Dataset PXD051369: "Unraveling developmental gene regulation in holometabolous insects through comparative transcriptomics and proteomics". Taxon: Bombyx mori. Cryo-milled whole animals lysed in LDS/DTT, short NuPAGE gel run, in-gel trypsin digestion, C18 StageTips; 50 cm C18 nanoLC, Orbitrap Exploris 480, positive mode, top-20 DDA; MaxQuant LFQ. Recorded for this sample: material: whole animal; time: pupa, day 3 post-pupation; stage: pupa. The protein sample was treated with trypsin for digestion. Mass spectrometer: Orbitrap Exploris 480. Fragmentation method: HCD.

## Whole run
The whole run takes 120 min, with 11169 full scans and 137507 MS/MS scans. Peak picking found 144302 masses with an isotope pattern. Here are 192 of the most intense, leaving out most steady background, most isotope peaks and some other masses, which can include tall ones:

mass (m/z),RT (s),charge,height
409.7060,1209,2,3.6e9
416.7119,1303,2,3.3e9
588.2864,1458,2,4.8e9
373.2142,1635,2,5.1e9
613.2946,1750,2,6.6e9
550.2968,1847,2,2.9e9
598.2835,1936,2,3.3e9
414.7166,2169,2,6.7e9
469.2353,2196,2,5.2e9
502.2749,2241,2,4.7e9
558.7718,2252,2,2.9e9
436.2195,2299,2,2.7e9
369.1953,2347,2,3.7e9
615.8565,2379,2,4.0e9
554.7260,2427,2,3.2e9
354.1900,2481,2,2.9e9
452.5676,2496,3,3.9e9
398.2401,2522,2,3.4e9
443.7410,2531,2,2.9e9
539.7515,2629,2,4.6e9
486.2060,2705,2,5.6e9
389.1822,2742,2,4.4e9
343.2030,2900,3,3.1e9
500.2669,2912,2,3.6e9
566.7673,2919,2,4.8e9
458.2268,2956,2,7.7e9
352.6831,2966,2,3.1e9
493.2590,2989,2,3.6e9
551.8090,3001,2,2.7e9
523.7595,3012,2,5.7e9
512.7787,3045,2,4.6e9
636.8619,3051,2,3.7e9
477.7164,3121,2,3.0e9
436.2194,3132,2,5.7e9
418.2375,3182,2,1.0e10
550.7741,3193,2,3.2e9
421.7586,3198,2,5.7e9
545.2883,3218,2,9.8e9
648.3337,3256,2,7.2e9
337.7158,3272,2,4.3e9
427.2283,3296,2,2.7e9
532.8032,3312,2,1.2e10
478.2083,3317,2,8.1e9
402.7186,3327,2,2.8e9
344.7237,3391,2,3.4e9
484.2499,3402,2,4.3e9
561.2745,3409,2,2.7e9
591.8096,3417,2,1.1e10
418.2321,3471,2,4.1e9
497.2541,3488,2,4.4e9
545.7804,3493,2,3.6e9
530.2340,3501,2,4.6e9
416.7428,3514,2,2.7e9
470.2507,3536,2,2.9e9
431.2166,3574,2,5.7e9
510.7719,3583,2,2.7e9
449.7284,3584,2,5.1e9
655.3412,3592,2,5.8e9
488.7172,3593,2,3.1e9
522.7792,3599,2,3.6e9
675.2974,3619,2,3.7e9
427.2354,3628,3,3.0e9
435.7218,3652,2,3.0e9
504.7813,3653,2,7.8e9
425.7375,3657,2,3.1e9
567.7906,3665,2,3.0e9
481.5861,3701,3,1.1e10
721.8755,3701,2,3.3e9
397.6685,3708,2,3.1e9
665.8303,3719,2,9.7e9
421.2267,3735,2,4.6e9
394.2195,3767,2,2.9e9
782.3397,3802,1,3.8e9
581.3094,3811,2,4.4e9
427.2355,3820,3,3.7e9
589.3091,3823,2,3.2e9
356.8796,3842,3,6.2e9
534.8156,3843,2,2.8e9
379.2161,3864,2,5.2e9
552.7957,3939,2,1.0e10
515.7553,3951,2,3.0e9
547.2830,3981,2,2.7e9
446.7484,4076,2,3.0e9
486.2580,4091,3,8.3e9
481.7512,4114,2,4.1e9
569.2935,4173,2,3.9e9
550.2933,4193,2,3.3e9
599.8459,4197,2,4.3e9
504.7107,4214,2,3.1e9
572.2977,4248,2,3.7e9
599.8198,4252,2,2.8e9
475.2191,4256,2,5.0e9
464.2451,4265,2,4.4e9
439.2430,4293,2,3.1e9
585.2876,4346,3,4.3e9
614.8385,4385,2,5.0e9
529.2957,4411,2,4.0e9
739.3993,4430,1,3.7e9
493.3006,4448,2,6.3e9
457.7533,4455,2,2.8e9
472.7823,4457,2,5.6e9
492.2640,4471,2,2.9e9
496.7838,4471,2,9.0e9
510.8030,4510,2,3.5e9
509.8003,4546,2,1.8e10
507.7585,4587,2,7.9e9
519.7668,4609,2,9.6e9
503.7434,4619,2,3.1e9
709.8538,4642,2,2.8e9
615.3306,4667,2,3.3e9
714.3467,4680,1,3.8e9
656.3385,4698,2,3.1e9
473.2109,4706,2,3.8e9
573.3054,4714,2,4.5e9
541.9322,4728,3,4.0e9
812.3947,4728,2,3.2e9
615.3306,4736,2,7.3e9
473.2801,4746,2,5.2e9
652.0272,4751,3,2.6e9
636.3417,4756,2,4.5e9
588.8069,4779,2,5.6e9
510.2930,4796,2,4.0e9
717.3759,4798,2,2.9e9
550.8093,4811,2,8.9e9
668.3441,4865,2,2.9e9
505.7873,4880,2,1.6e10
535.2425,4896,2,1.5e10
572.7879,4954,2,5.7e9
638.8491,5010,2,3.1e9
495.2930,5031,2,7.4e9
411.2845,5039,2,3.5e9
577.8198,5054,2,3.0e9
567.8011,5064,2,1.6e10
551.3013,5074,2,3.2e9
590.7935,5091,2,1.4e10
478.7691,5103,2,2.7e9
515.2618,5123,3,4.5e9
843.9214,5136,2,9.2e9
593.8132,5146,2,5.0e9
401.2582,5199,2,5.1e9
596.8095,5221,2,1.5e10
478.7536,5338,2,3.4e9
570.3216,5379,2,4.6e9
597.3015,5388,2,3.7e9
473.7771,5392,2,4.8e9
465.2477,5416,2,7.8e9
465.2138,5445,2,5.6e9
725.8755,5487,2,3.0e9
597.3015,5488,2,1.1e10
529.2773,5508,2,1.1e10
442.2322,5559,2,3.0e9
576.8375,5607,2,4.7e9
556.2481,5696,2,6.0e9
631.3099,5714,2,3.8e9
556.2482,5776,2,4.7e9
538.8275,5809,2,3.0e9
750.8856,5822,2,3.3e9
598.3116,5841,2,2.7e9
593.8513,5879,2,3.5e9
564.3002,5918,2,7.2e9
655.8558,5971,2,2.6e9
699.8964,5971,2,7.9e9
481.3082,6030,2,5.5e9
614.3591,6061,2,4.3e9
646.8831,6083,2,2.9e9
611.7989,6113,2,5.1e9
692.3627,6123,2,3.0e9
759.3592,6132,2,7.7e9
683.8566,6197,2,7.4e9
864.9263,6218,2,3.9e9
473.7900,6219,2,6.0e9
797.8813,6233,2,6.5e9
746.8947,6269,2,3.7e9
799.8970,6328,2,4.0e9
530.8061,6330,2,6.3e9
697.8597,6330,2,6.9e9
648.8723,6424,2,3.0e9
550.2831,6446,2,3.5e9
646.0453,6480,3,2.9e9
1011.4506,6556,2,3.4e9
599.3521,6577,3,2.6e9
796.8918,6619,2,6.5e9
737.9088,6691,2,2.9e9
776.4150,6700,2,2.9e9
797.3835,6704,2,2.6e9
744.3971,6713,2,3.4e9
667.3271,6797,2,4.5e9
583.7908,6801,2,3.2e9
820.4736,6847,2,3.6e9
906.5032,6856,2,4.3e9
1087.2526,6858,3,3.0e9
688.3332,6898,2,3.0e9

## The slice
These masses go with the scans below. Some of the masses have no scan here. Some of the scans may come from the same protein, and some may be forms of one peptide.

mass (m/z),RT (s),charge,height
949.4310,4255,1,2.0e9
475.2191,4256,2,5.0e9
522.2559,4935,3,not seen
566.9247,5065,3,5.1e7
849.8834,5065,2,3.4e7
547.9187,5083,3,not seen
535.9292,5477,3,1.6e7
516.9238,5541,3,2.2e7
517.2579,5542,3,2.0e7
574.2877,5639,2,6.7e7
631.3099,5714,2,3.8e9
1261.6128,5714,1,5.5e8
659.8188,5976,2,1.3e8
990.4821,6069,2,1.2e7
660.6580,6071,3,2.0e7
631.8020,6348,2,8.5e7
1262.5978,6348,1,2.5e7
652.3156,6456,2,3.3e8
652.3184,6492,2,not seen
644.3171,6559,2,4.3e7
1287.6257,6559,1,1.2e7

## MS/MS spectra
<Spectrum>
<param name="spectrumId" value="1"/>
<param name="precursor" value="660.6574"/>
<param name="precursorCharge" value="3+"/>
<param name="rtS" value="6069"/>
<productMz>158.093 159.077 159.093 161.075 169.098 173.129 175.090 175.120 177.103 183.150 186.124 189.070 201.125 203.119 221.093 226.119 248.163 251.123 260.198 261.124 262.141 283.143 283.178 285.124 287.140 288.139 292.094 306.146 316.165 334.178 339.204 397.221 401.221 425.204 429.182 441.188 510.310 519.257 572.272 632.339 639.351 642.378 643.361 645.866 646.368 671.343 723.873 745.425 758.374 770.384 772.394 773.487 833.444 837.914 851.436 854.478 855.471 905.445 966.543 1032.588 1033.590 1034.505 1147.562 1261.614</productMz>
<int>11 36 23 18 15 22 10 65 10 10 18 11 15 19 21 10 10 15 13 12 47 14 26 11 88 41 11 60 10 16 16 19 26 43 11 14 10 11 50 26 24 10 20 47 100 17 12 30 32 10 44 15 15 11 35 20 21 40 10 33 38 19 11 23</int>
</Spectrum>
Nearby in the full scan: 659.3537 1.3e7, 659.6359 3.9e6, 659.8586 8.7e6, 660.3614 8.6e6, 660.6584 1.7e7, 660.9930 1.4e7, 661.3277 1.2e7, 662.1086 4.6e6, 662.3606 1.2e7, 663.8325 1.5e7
Best match: TGFMPK[Carbamidomethyl]NLEFSVFYDK
Certainty: good, 90%
Runners-up: none in contention
Source protein: Sex-specific storage-protein 2 (SP2, P20613)
Fragment matches:
159.077: b2
262.141: y2
288.139: b3-H2O
306.146: b3
316.165: int. FSV-H2O
334.178: int. FSV
397.221: int. PK[Carbamidomethyl]N
425.204: y3
572.272: y4
639.351: int. PK[Carbamidomethyl]NLE
671.343: y5
723.873: y11++
758.374: y6
772.394: y12++
837.914: y13++
905.445: y7
1147.562: y9
1261.614: y10

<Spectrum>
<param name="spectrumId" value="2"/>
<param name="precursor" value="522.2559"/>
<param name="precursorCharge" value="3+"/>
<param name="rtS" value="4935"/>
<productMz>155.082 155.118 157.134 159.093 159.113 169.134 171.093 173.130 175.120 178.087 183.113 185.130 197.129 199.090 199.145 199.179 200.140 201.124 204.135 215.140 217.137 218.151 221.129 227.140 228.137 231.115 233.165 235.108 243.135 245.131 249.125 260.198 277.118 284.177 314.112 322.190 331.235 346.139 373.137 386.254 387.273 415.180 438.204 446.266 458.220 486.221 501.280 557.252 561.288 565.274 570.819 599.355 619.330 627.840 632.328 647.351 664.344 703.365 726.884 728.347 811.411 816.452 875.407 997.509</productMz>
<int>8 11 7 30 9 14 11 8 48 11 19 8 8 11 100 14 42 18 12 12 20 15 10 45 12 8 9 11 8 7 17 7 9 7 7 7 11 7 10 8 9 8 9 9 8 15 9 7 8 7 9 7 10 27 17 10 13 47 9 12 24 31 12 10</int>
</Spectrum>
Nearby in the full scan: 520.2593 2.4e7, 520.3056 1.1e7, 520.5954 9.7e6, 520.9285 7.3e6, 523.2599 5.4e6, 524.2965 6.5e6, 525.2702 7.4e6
Best match: NLEFSVFYDKM[Oxidation]R
Certainty: good, 90%
Runners-up: none in contention
Source protein: Sex-specific storage-protein 2 (SP2, P20613)
Fragment matches:
175.120: y1
200.140: a2
228.137: b2
386.254: y3-CH4SO
438.204: y6++
501.280: y4-CH4SO
565.274: y4
664.344: y5-CH4SO
728.347: y5
811.411: y6-CH4SO
875.407: y6
997.509: y8-CH4SO

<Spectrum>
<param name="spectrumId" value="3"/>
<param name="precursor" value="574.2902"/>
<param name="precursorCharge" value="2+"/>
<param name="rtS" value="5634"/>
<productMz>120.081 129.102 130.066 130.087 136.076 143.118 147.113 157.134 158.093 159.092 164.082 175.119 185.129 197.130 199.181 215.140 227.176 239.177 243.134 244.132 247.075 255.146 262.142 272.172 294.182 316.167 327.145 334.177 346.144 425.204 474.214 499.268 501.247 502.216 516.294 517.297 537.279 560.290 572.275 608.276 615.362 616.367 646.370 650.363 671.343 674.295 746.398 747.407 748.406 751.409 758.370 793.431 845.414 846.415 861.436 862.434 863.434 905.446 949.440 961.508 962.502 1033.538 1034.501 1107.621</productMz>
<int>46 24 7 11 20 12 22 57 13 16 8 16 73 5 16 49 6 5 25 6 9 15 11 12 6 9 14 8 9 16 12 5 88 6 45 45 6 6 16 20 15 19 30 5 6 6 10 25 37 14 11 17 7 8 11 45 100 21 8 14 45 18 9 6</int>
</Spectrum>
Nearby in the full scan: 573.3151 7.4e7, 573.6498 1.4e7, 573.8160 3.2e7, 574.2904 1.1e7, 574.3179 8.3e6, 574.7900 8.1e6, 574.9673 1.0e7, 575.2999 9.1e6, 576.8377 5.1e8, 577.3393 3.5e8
Against scan 1, the neutral mass is about 832.38 Da lighter. Recurring here: that scan's y2, y3, y4, y5, y6 and y7.
Best match: LEFSVFYDK
Certainty: firm, 99%
Runners-up: none in contention
Source protein: Sex-specific storage-protein 2 (SP2, P20613)
Fragment matches:
120.081: imm F
129.102: y1-H2O
130.087: y1-NH3
136.076: imm Y
147.113: y1
215.140: a2
243.134: b2
244.132: y2-H2O
262.142: y2
316.167: int. FSV-H2O
334.177: int. FSV
425.204: y3
572.275: y4
671.343: y5
758.370: y6
905.446: y7
1034.501: y8

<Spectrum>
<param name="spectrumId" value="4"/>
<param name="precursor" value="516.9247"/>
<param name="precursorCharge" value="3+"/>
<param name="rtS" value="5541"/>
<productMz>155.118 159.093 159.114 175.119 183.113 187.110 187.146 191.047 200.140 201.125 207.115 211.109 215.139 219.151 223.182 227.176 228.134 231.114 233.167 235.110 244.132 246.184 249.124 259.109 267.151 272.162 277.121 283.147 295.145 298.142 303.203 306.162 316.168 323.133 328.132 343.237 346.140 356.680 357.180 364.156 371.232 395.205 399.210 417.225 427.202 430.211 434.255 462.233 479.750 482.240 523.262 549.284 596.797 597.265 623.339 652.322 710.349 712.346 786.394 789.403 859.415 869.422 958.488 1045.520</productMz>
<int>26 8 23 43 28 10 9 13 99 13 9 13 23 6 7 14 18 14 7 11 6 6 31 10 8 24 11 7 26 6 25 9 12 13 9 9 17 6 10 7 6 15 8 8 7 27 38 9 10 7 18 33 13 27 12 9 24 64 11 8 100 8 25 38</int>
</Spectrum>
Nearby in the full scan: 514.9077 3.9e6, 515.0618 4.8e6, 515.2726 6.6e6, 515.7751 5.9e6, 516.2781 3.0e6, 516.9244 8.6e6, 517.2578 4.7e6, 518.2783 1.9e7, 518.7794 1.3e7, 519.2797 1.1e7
Against scan 2, this peptide measures about 15.99 Da lighter. The peaks in common include that scan's b2 and y1. Moved by the same mass, divided by the ion's charge: scan 2's y4 to 549.284, y5 to 712.346, y6 to 859.415, y6++ to 430.211.
Best match: NLEFSVFYDKMR
Certainty: firm, 99%
Runners-up: none in contention
Source protein: Sex-specific storage-protein 2 (SP2, P20613)
Fragment matches:
159.114: int. SV-CO
175.119: y1
187.110: int. SV
200.140: a2
207.115: int. FS-CO
211.109: b2-NH3
228.134: b2
235.110: int. FS
244.132: int. DK
249.124: int. EF-CO
259.109: int. EF-H2O
277.121: int. EF
306.162: y2
356.680: y5++
357.180: b3
417.225: y3-NH3
430.211: y6++
434.255: y3
479.750: y7++
523.262: y8++
549.284: y4
596.797: y9++
652.322: y10-H2O++
712.346: y5
859.415: y6
958.488: y7
1045.520: y8

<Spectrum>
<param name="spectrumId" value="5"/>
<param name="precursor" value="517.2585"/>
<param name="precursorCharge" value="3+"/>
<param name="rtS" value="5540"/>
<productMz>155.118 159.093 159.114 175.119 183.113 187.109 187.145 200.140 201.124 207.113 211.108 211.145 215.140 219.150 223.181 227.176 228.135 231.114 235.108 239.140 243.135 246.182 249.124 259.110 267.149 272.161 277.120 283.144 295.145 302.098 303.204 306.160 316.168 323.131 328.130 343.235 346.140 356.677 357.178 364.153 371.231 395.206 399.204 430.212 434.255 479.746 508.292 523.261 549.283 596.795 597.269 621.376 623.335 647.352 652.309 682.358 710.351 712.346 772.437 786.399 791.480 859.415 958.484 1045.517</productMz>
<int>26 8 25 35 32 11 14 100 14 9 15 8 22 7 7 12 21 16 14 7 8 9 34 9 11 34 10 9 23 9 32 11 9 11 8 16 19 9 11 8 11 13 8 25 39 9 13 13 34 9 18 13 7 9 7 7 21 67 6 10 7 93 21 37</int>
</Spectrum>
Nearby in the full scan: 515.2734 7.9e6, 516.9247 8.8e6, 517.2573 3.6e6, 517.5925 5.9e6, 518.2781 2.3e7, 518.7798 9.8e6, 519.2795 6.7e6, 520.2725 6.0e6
Best match: NLEFSVFYDKMR picked at isotope +1
Certainty: firm, 99%
Runners-up: none in contention
Source protein: Sex-specific storage-protein 2 (SP2, P20613)
Fragment matches:
159.114: int. SV-CO
175.119: y1
187.109: int. SV
200.140: a2
207.113: int. FS-CO
211.108: b2-NH3
215.140: int. LE-CO
228.135: b2
235.108: int. FS
243.135: int. LE
249.124: int. EF-CO
259.110: int. EF-H2O
277.120: int. EF
306.160: y2
346.140: int. EFS-H2O
356.677: y5++
357.178: b3
364.153: int. EFS
430.212: y6++
434.255: y3
479.746: y7++
523.261: y8++
549.283: y4
596.795: y9++
652.309: y10-H2O++
712.346: y5
859.415: y6
958.484: y7
1045.517: y8

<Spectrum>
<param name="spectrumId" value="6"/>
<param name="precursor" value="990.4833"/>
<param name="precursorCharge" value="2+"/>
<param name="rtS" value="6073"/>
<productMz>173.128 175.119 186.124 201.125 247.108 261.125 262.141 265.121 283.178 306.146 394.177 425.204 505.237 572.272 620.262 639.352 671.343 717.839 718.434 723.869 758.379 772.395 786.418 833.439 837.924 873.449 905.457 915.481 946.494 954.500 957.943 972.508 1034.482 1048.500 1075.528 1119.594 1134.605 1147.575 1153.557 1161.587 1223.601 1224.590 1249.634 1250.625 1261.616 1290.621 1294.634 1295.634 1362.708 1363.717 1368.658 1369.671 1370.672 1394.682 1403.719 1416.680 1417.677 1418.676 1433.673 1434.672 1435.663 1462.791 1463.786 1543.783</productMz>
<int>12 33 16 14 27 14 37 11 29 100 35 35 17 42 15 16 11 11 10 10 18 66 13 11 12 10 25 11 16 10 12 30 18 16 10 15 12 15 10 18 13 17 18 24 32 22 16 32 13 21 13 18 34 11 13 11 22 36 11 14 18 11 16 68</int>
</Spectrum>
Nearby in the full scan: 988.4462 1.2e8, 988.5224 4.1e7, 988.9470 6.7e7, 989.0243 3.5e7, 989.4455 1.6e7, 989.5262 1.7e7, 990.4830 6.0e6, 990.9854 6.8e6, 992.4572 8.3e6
Same neutral mass as scan 1, in a different charge state and at about the same time. The peaks in common include that scan's y5, y6, y7, y9, y10, y11++, y12++ and y13++.
Best match: TGFMPK[Carbamidomethyl]NLEFSVFYDK
Certainty: good, 90%
Runners-up: none in contention
Source protein: Sex-specific storage-protein 2 (SP2, P20613)
Fragment matches:
262.141: y2
306.146: b3
425.204: y3
572.272: y4
639.352: int. PK[Carbamidomethyl]NLE
671.343: y5
723.869: y11++
758.379: y6
772.395: y12++
786.418: int. PK[Carbamidomethyl]NLEF
837.924: y13++
905.457: y7
946.494: b8
1034.482: y8
1075.528: b9
1147.575: y9
1261.616: y10
1543.783: y12

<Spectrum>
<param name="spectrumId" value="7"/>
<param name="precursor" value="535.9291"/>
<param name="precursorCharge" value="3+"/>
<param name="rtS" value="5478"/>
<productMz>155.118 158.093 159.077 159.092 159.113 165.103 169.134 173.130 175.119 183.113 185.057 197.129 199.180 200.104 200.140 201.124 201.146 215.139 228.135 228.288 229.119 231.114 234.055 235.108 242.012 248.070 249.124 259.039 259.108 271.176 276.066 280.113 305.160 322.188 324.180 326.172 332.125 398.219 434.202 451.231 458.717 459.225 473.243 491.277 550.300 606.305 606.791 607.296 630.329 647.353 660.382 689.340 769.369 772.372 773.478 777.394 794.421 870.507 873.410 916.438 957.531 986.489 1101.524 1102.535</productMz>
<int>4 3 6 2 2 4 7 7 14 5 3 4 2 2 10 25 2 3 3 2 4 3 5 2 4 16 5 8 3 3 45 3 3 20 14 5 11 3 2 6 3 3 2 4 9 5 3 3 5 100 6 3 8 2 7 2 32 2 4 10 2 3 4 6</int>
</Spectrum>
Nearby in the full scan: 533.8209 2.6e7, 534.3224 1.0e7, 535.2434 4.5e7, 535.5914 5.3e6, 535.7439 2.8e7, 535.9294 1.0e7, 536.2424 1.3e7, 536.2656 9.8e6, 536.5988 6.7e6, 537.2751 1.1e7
Best match: NLEFSVFYDK[Carbamidomethyl]MR
Certainty: speculative, 35%
Runners-up: none in contention
Source protein: Sex-specific storage-protein 2 (SP2, P20613), if the peptide is right
Fragment matches:
158.093: y1-NH3
175.119: y1
200.140: a2
228.135: b2
491.277: y3
606.305: y4
769.369: y5
916.438: y6
1102.535: y8

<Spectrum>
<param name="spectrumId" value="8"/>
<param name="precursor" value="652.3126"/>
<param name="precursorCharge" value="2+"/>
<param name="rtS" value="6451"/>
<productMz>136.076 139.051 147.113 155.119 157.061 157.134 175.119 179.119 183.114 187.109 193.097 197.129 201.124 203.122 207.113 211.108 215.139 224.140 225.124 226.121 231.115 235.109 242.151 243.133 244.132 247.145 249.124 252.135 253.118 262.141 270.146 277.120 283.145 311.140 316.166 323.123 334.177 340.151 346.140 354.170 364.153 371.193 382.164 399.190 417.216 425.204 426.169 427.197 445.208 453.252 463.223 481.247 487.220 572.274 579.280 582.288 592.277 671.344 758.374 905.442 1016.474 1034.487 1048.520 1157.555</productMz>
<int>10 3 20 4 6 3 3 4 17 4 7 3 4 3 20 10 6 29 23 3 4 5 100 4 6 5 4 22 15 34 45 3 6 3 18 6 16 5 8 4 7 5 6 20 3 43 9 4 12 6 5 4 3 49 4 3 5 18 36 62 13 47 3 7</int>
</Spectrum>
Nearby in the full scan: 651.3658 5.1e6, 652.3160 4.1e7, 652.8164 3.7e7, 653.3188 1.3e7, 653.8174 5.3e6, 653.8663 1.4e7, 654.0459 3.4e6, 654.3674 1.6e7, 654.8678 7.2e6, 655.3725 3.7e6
Relative to scan 3, this peptide measures about 156.04 Da heavier. Recurring here: scan 3's y1, y2, y3, y4, y5, y6, y7 and y8. Shifted by that mass: scan 3's b2 to 399.190 (b3 here).
Best match: [Acetyl]-NLEFSVFYDK
Certainty: fair, 65%
Runners-up: none in contention
Source protein: Sex-specific storage-protein 2 (SP2, P20613), if the peptide is right
Fragment matches:
136.076: imm Y
147.113: y1
157.061: b1
187.109: int. SV
207.113: int. FS-CO
215.139: int. LE-CO
225.124: int. LE-H2O
235.109: int. FS
242.151: a2
243.133: int. LE
244.132: y2-H2O
247.145: int. VF
249.124: int. EF-CO
252.135: b2-H2O
253.118: b2-NH3
262.141: y2
270.146: b2
277.120: int. EF
283.145: int. FY-CO
311.140: int. FY
316.166: int. FSV-H2O
334.177: int. FSV
346.140: int. EFS-H2O
364.153: int. EFS
371.193: a3
382.164: b3-NH3
399.190: b3
425.204: y3
426.169: int. FYD
463.223: int. EFSV
481.247: int. FSVF
572.274: y4
671.344: y5
758.374: y6
905.442: y7
1016.474: y8-H2O
1034.487: y8

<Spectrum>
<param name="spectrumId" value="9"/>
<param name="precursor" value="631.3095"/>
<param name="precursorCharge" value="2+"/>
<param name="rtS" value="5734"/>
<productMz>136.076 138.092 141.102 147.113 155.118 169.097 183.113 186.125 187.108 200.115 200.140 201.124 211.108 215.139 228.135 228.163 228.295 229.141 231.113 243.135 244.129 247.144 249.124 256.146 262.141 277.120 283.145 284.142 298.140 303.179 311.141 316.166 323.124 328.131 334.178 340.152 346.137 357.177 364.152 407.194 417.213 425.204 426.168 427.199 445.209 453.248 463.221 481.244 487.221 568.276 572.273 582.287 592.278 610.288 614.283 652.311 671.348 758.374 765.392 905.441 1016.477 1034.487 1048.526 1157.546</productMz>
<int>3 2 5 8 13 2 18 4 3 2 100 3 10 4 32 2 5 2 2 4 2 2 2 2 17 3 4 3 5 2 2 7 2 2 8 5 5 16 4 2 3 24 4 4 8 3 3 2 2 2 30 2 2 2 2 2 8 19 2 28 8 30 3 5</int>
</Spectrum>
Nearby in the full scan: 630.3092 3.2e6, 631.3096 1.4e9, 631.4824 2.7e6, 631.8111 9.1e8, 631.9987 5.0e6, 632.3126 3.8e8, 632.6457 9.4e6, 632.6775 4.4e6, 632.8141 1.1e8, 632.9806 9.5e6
Compared with scan 3, the neutral mass is about 114.04 Da heavier. Shared peaks include scan 3's y1, y2, y3, y4, y5, y6, y7 and y8. Shifted by that mass: that scan's b2 to 357.177 (b3 here).
Best match: NLEFSVFYDK
Certainty: firm, 99%
Runners-up: none in contention
Source protein: Sex-specific storage-protein 2 (SP2, P20613)
Fragment matches:
136.076: imm Y
147.113: y1
169.097: int. SV-H2O
187.108: int. SV
200.140: a2
211.108: b2-NH3
215.139: int. LE-CO
228.135: b2
229.141: b2 iso1
243.135: int. LE
244.129: y2-H2O
247.144: int. VF
249.124: int. EF-CO
262.141: y2
277.120: int. EF
283.145: int. FY-CO
311.141: int. FY
316.166: int. FSV-H2O
334.178: int. FSV
340.152: b3-NH3
357.177: b3
364.152: int. EFS
407.194: y3-H2O
425.204: y3
426.168: int. FYD
463.221: int. EFSV
481.244: int. FSVF
487.221: b4-NH3
572.273: y4
671.348: y5
758.374: y6
905.441: y7
1016.477: y8-H2O
1034.487: y8

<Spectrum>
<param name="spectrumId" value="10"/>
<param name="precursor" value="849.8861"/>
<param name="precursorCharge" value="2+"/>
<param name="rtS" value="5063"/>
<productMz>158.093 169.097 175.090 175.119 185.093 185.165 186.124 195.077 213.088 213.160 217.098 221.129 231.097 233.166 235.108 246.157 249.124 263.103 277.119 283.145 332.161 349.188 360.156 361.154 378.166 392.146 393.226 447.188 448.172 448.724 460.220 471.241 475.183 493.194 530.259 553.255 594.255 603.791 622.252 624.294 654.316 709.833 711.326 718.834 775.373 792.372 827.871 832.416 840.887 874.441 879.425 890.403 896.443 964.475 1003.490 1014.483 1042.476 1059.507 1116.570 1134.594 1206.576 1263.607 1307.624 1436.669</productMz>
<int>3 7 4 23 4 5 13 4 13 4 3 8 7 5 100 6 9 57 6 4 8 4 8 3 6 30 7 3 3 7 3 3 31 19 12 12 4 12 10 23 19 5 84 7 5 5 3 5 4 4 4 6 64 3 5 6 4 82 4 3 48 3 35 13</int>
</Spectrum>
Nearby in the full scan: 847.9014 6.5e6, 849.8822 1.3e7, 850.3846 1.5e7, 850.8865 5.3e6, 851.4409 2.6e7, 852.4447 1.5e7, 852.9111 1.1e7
Best match: DFETFYK[Carbamidomethyl]SAC[Carbamidomethyl]FAR
Certainty: good, 90%
Runners-up: none in contention
Source protein: Sex-specific storage-protein 2 (SP2, P20613)
Fragment matches:
158.093: y1-NH3
175.119: y1
213.088: int. ET-H2O
221.129: int. TF-CO
231.097: int. ET
235.108: a2
246.157: y2
249.124: int. TF
263.103: b2
277.119: int. FE
349.188: int. YK[Carbamidomethyl]
360.156: int. FET-H2O
378.166: int. FET
392.146: b3
393.226: y3
448.724: y7++
475.183: b4-H2O
493.194: b4
530.259: y8++
553.255: y4
603.791: y9++
622.252: b5-H2O
624.294: y5
654.316: y10++
709.833: y11-H2O++
711.326: y6
718.834: y11++
792.372: y12++
840.887: prec-H2O++
879.425: y7-NH3
896.443: y7
1042.476: y8-NH3
1059.507: y8
1206.576: y9
1307.624: y10
1436.669: y11

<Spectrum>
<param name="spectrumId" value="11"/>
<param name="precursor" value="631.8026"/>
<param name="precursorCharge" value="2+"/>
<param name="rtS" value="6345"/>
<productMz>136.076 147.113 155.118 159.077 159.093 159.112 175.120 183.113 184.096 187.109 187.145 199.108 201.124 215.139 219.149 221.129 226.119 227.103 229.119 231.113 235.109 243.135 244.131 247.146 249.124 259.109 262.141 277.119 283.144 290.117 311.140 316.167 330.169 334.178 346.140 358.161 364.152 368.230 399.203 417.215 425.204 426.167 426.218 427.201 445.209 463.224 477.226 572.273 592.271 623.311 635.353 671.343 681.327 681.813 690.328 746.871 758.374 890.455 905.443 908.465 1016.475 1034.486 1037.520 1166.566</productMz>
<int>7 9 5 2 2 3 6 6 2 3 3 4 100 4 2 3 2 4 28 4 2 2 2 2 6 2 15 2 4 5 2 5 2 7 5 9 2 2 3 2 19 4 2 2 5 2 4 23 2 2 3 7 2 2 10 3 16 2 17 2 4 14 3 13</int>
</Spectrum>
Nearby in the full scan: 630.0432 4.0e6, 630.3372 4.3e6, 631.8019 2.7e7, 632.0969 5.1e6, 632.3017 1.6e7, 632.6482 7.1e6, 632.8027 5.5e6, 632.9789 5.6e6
Against scan 9, the neutral mass is about 0.99 Da heavier. The peaks in common include that scan's y1, y2, y3, y4, y5, y6, y7 and y8. Shifted by that mass: scan 9's b2 to 229.119, b3 to 358.161.
Best match: N[Deamidated]LEFSVFYDK
Certainty: firm, 98%
Runners-up: none in contention
Source protein: Sex-specific storage-protein 2 (SP2, P20613)
Fragment matches:
136.076: imm Y
147.113: y1
159.112: int. SV-CO
187.109: int. SV
201.124: a2
215.139: int. LE-CO
219.149: int. VF-CO
229.119: b2
235.109: int. FS
243.135: int. LE
244.131: y2-H2O
247.146: int. VF
249.124: int. EF-CO
259.109: int. EF-H2O
262.141: y2
277.119: int. EF
283.144: int. FY-CO
311.140: int. FY
316.167: int. FSV-H2O
330.169: a3
334.178: int. FSV
346.140: int. EFS-H2O
358.161: b3
364.152: int. EFS
425.204: y3
426.167: int. FYD
572.273: y4
671.343: y5
758.374: y6
905.443: y7
1016.475: y8-H2O
1034.486: y8

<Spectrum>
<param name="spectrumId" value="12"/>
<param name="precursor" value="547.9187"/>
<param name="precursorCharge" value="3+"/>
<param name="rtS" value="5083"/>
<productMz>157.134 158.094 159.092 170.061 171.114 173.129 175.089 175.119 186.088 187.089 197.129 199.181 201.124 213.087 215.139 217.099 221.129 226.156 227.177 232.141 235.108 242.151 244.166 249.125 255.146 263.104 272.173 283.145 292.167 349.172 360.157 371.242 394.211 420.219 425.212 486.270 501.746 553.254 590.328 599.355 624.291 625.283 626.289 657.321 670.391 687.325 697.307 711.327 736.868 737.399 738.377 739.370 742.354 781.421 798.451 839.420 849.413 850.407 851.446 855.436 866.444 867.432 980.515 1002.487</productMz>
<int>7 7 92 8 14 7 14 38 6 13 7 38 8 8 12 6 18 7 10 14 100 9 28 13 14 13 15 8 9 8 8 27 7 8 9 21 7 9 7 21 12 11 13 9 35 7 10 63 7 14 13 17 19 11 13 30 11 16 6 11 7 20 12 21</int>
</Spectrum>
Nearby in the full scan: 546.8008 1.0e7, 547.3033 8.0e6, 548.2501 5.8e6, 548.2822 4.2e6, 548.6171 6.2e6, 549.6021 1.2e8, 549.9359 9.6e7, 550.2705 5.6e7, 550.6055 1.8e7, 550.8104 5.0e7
Against scan 10, the neutral mass is about 57.02 Da lighter. Recurring here: that scan's b2, y1, y4, y5 and y6. Shifted by that mass, divided by the ion's charge: scan 10's y7 to 839.420, y7++ to 420.219, y8 to 1002.487, y8++ to 501.746.
Best match: DFETFYKSAC[Carbamidomethyl]FAR
Certainty: firm, 99%
Runners-up: none in contention
Source protein: Sex-specific storage-protein 2 (SP2, P20613)
Fragment matches:
158.094: y1-NH3
175.119: y1
235.108: a2
263.104: b2
420.219: y7++
501.746: y8++
553.254: y4
624.291: y5
711.327: y6
839.420: y7
1002.487: y8
Probable co-eluting peptide: IEQGSAAWQALDVPR/3 at m/z 547.62, with y2 272.173, y3 371.242, y4 486.270, y5 599.355, b7 657.321, y6 670.391, y7 798.451

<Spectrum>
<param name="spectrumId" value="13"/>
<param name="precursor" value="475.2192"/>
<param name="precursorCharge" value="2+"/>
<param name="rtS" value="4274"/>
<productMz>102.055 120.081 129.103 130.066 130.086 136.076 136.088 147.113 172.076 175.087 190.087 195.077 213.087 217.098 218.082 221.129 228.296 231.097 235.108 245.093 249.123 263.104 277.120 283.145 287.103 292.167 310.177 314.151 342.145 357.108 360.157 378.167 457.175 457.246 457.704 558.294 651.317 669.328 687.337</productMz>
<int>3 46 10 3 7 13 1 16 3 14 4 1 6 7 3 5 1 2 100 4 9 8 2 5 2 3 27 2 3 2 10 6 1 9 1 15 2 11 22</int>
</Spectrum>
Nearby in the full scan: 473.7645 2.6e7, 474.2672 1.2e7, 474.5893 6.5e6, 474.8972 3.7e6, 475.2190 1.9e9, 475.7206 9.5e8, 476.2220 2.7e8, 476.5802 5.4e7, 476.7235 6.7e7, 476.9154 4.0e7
Relative to scan 12, the neutral mass is about 692.31 Da lighter. The peaks in common include scan 12's b2. Moved by the same mass: that scan's y7 to 147.113 (y1 here), y8 to 310.177 (y2 here).
Best match: DFETFYK
Certainty: firm, 99%
Runners-up: none in contention
Source protein: Sex-specific storage-protein 2 (SP2, P20613)
Fragment matches:
102.055: imm E
120.081: imm F
129.103: y1-H2O
130.086: y1-NH3
136.076: imm Y
147.113: y1
213.087: int. ET-H2O
221.129: int. TF-CO
231.097: int. ET
235.108: a2
245.093: b2-H2O
249.123: int. TF
263.104: b2
277.120: int. FE
292.167: y2-H2O
310.177: y2
360.157: int. FET-H2O
378.167: int. FET
457.246: y3
558.294: y4
669.328: y5-H2O
687.337: y5

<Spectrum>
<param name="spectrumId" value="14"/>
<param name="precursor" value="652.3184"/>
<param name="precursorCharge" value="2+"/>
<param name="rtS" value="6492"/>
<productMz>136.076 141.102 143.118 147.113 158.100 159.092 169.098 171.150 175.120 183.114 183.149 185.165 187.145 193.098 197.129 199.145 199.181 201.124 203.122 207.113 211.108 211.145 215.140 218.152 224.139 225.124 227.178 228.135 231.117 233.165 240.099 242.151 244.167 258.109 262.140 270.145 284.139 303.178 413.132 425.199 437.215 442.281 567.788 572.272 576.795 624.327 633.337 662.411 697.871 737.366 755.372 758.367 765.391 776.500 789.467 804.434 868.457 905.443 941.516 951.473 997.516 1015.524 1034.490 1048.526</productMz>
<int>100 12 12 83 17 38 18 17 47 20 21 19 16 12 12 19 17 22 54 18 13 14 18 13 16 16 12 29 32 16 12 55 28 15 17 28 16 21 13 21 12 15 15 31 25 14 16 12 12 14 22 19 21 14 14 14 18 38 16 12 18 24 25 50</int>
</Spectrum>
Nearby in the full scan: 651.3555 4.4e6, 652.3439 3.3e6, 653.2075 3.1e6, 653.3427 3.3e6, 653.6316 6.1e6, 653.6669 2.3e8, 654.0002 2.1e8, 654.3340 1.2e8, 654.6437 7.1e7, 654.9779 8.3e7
Compared with scan 9, this peptide measures about 42.02 Da heavier. The peaks in common include scan 9's y1, y2, y3, y4, y6, y7 and y8. Moved by the same mass: that scan's b2 to 270.145.
Best match: [Acetyl]-NLEFSVFYDK
Certainty: good, 85%
Runners-up: none in contention
Source protein: Sex-specific storage-protein 2 (SP2, P20613)
Fragment matches:
136.076: imm Y
147.113: y1
242.151: a2
262.140: y2
270.145: b2
425.199: y3
572.272: y4
758.367: y6
905.443: y7
1034.490: y8

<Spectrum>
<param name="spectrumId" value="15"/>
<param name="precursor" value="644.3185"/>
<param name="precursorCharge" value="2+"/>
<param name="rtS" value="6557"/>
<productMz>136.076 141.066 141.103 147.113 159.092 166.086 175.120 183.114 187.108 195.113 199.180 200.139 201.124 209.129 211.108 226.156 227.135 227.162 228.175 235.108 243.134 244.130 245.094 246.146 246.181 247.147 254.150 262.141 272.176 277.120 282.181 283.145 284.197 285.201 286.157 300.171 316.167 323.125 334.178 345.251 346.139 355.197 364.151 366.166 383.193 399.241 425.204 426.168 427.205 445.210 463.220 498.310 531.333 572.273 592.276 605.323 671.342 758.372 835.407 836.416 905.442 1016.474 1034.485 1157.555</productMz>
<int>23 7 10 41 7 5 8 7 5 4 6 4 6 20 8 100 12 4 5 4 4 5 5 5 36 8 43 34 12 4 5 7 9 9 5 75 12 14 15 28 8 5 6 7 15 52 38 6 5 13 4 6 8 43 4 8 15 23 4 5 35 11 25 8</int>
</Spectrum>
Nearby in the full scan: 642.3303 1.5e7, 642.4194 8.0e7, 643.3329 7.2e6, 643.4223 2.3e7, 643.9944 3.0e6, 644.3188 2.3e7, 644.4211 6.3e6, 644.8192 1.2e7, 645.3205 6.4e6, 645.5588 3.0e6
Compared with scan 9, the neutral mass is about 26.02 Da heavier. Shared peaks include scan 9's y1, y2, y3, y4, y5, y6, y7 and y8. Moved by the same mass: that scan's b2 to 254.150, b3 to 383.193.
Best match: [Delta:H(2)C(2)]-NLEFSVFYDK
Certainty: good, 85%
Runners-up: none in contention
Source protein: Sex-specific storage-protein 2 (SP2, P20613)
Fragment matches:
136.076: imm Y
141.066: b1
147.113: y1
187.108: int. SV
226.156: a2
235.108: int. FS
243.134: int. LE
244.130: y2-H2O
247.147: int. VF
254.150: b2
262.141: y2
277.120: int. EF
316.167: int. FSV-H2O
334.178: int. FSV
346.139: int. EFS-H2O
355.197: a3
364.151: int. EFS
366.166: b3-NH3
383.193: b3
425.204: y3
426.168: int. FYD
463.220: int. EFSV
572.273: y4
671.342: y5
758.372: y6
905.442: y7
1016.474: y8-H2O
1034.485: y8

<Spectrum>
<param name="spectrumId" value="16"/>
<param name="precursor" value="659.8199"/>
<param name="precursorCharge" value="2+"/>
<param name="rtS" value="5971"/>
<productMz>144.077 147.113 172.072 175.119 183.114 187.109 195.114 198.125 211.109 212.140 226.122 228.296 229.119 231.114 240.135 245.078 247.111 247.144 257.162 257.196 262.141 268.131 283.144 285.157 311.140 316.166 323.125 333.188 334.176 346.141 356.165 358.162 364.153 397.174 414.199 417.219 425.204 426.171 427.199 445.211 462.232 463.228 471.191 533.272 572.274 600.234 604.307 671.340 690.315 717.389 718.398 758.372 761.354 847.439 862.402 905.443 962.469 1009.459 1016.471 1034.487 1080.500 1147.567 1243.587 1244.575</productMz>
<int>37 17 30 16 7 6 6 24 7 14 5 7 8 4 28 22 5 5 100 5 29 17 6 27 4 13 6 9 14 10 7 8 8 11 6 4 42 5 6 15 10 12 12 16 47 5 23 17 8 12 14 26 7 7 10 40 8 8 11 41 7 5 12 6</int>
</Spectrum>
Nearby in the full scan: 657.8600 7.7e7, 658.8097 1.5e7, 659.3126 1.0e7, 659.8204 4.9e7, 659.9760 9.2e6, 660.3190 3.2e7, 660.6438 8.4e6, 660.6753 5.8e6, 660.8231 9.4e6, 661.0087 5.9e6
Against scan 9, this peptide measures about 57.02 Da heavier. The peaks in common include scan 9's y1, y2, y3, y4, y5, y6, y7 and y8. Moved by the same mass: that scan's b2 to 285.157, b3 to 414.199.
Best match: [Carbamidomethyl]-NLEFSVFYDK
Certainty: fair, 80%
Runners-up: none in contention
Source protein: Sex-specific storage-protein 2 (SP2, P20613), if the peptide is right
Fragment matches:
144.077: a1
147.113: y1
172.072: b1
187.109: int. SV
247.144: int. VF
257.162: a2
262.141: y2
268.131: b2-NH3
283.144: int. FY-CO
285.157: b2
311.140: int. FY
316.166: int. FSV-H2O
334.176: int. FSV
346.141: int. EFS-H2O
364.153: int. EFS
397.174: b3-NH3
414.199: b3
425.204: y3
426.171: int. FYD
572.274: y4
671.340: y5
758.372: y6
905.443: y7
1016.471: y8-H2O
1034.487: y8
1147.567: y9

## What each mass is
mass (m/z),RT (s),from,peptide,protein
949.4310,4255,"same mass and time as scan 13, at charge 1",DFETFYK,SP2
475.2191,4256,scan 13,DFETFYK,SP2
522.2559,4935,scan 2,NLEFSVFYDKM[Oxidation]R,SP2
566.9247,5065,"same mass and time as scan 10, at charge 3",DFETFYK[Carbamidomethyl]SAC[Carbamidomethyl]FAR,SP2
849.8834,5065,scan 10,DFETFYK[Carbamidomethyl]SAC[Carbamidomethyl]FAR,SP2
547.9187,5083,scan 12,DFETFYKSAC[Carbamidomethyl]FAR,SP2
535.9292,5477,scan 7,NLEFSVFYDK[Carbamidomethyl]MR (only a guess),"SP2, if the peptide is right"
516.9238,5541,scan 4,NLEFSVFYDKMR,SP2
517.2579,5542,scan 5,NLEFSVFYDKMR picked at isotope +1,SP2
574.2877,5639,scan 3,LEFSVFYDK,SP2
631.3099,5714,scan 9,NLEFSVFYDK,SP2
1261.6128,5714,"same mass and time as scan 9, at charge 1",NLEFSVFYDK,SP2
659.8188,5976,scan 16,[Carbamidomethyl]-NLEFSVFYDK (uncertain),"SP2, if the peptide is right"
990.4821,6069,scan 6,TGFMPK[Carbamidomethyl]NLEFSVFYDK,SP2
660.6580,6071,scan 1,TGFMPK[Carbamidomethyl]NLEFSVFYDK,SP2
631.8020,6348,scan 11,N[Deamidated]LEFSVFYDK,SP2
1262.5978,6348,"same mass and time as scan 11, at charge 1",N[Deamidated]LEFSVFYDK,SP2
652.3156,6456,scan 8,[Acetyl]-NLEFSVFYDK (uncertain),"SP2, if the peptide is right"
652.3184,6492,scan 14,[Acetyl]-NLEFSVFYDK,SP2
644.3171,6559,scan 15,[Delta:H(2)C(2)]-NLEFSVFYDK,SP2
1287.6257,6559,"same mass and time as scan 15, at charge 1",[Delta:H(2)C(2)]-NLEFSVFYDK,SP2

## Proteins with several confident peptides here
- Scans 1, 2, 3, 4, 5, 6, 9, 10, 11, 12, 13, 14 and 15: 6 peptides of Sex-specific storage-protein 2 (SP2, P20613). These scans cover residues 88-105 and 120-132 of its 704 residues. Scans 7, 8 and 16 may belong here too.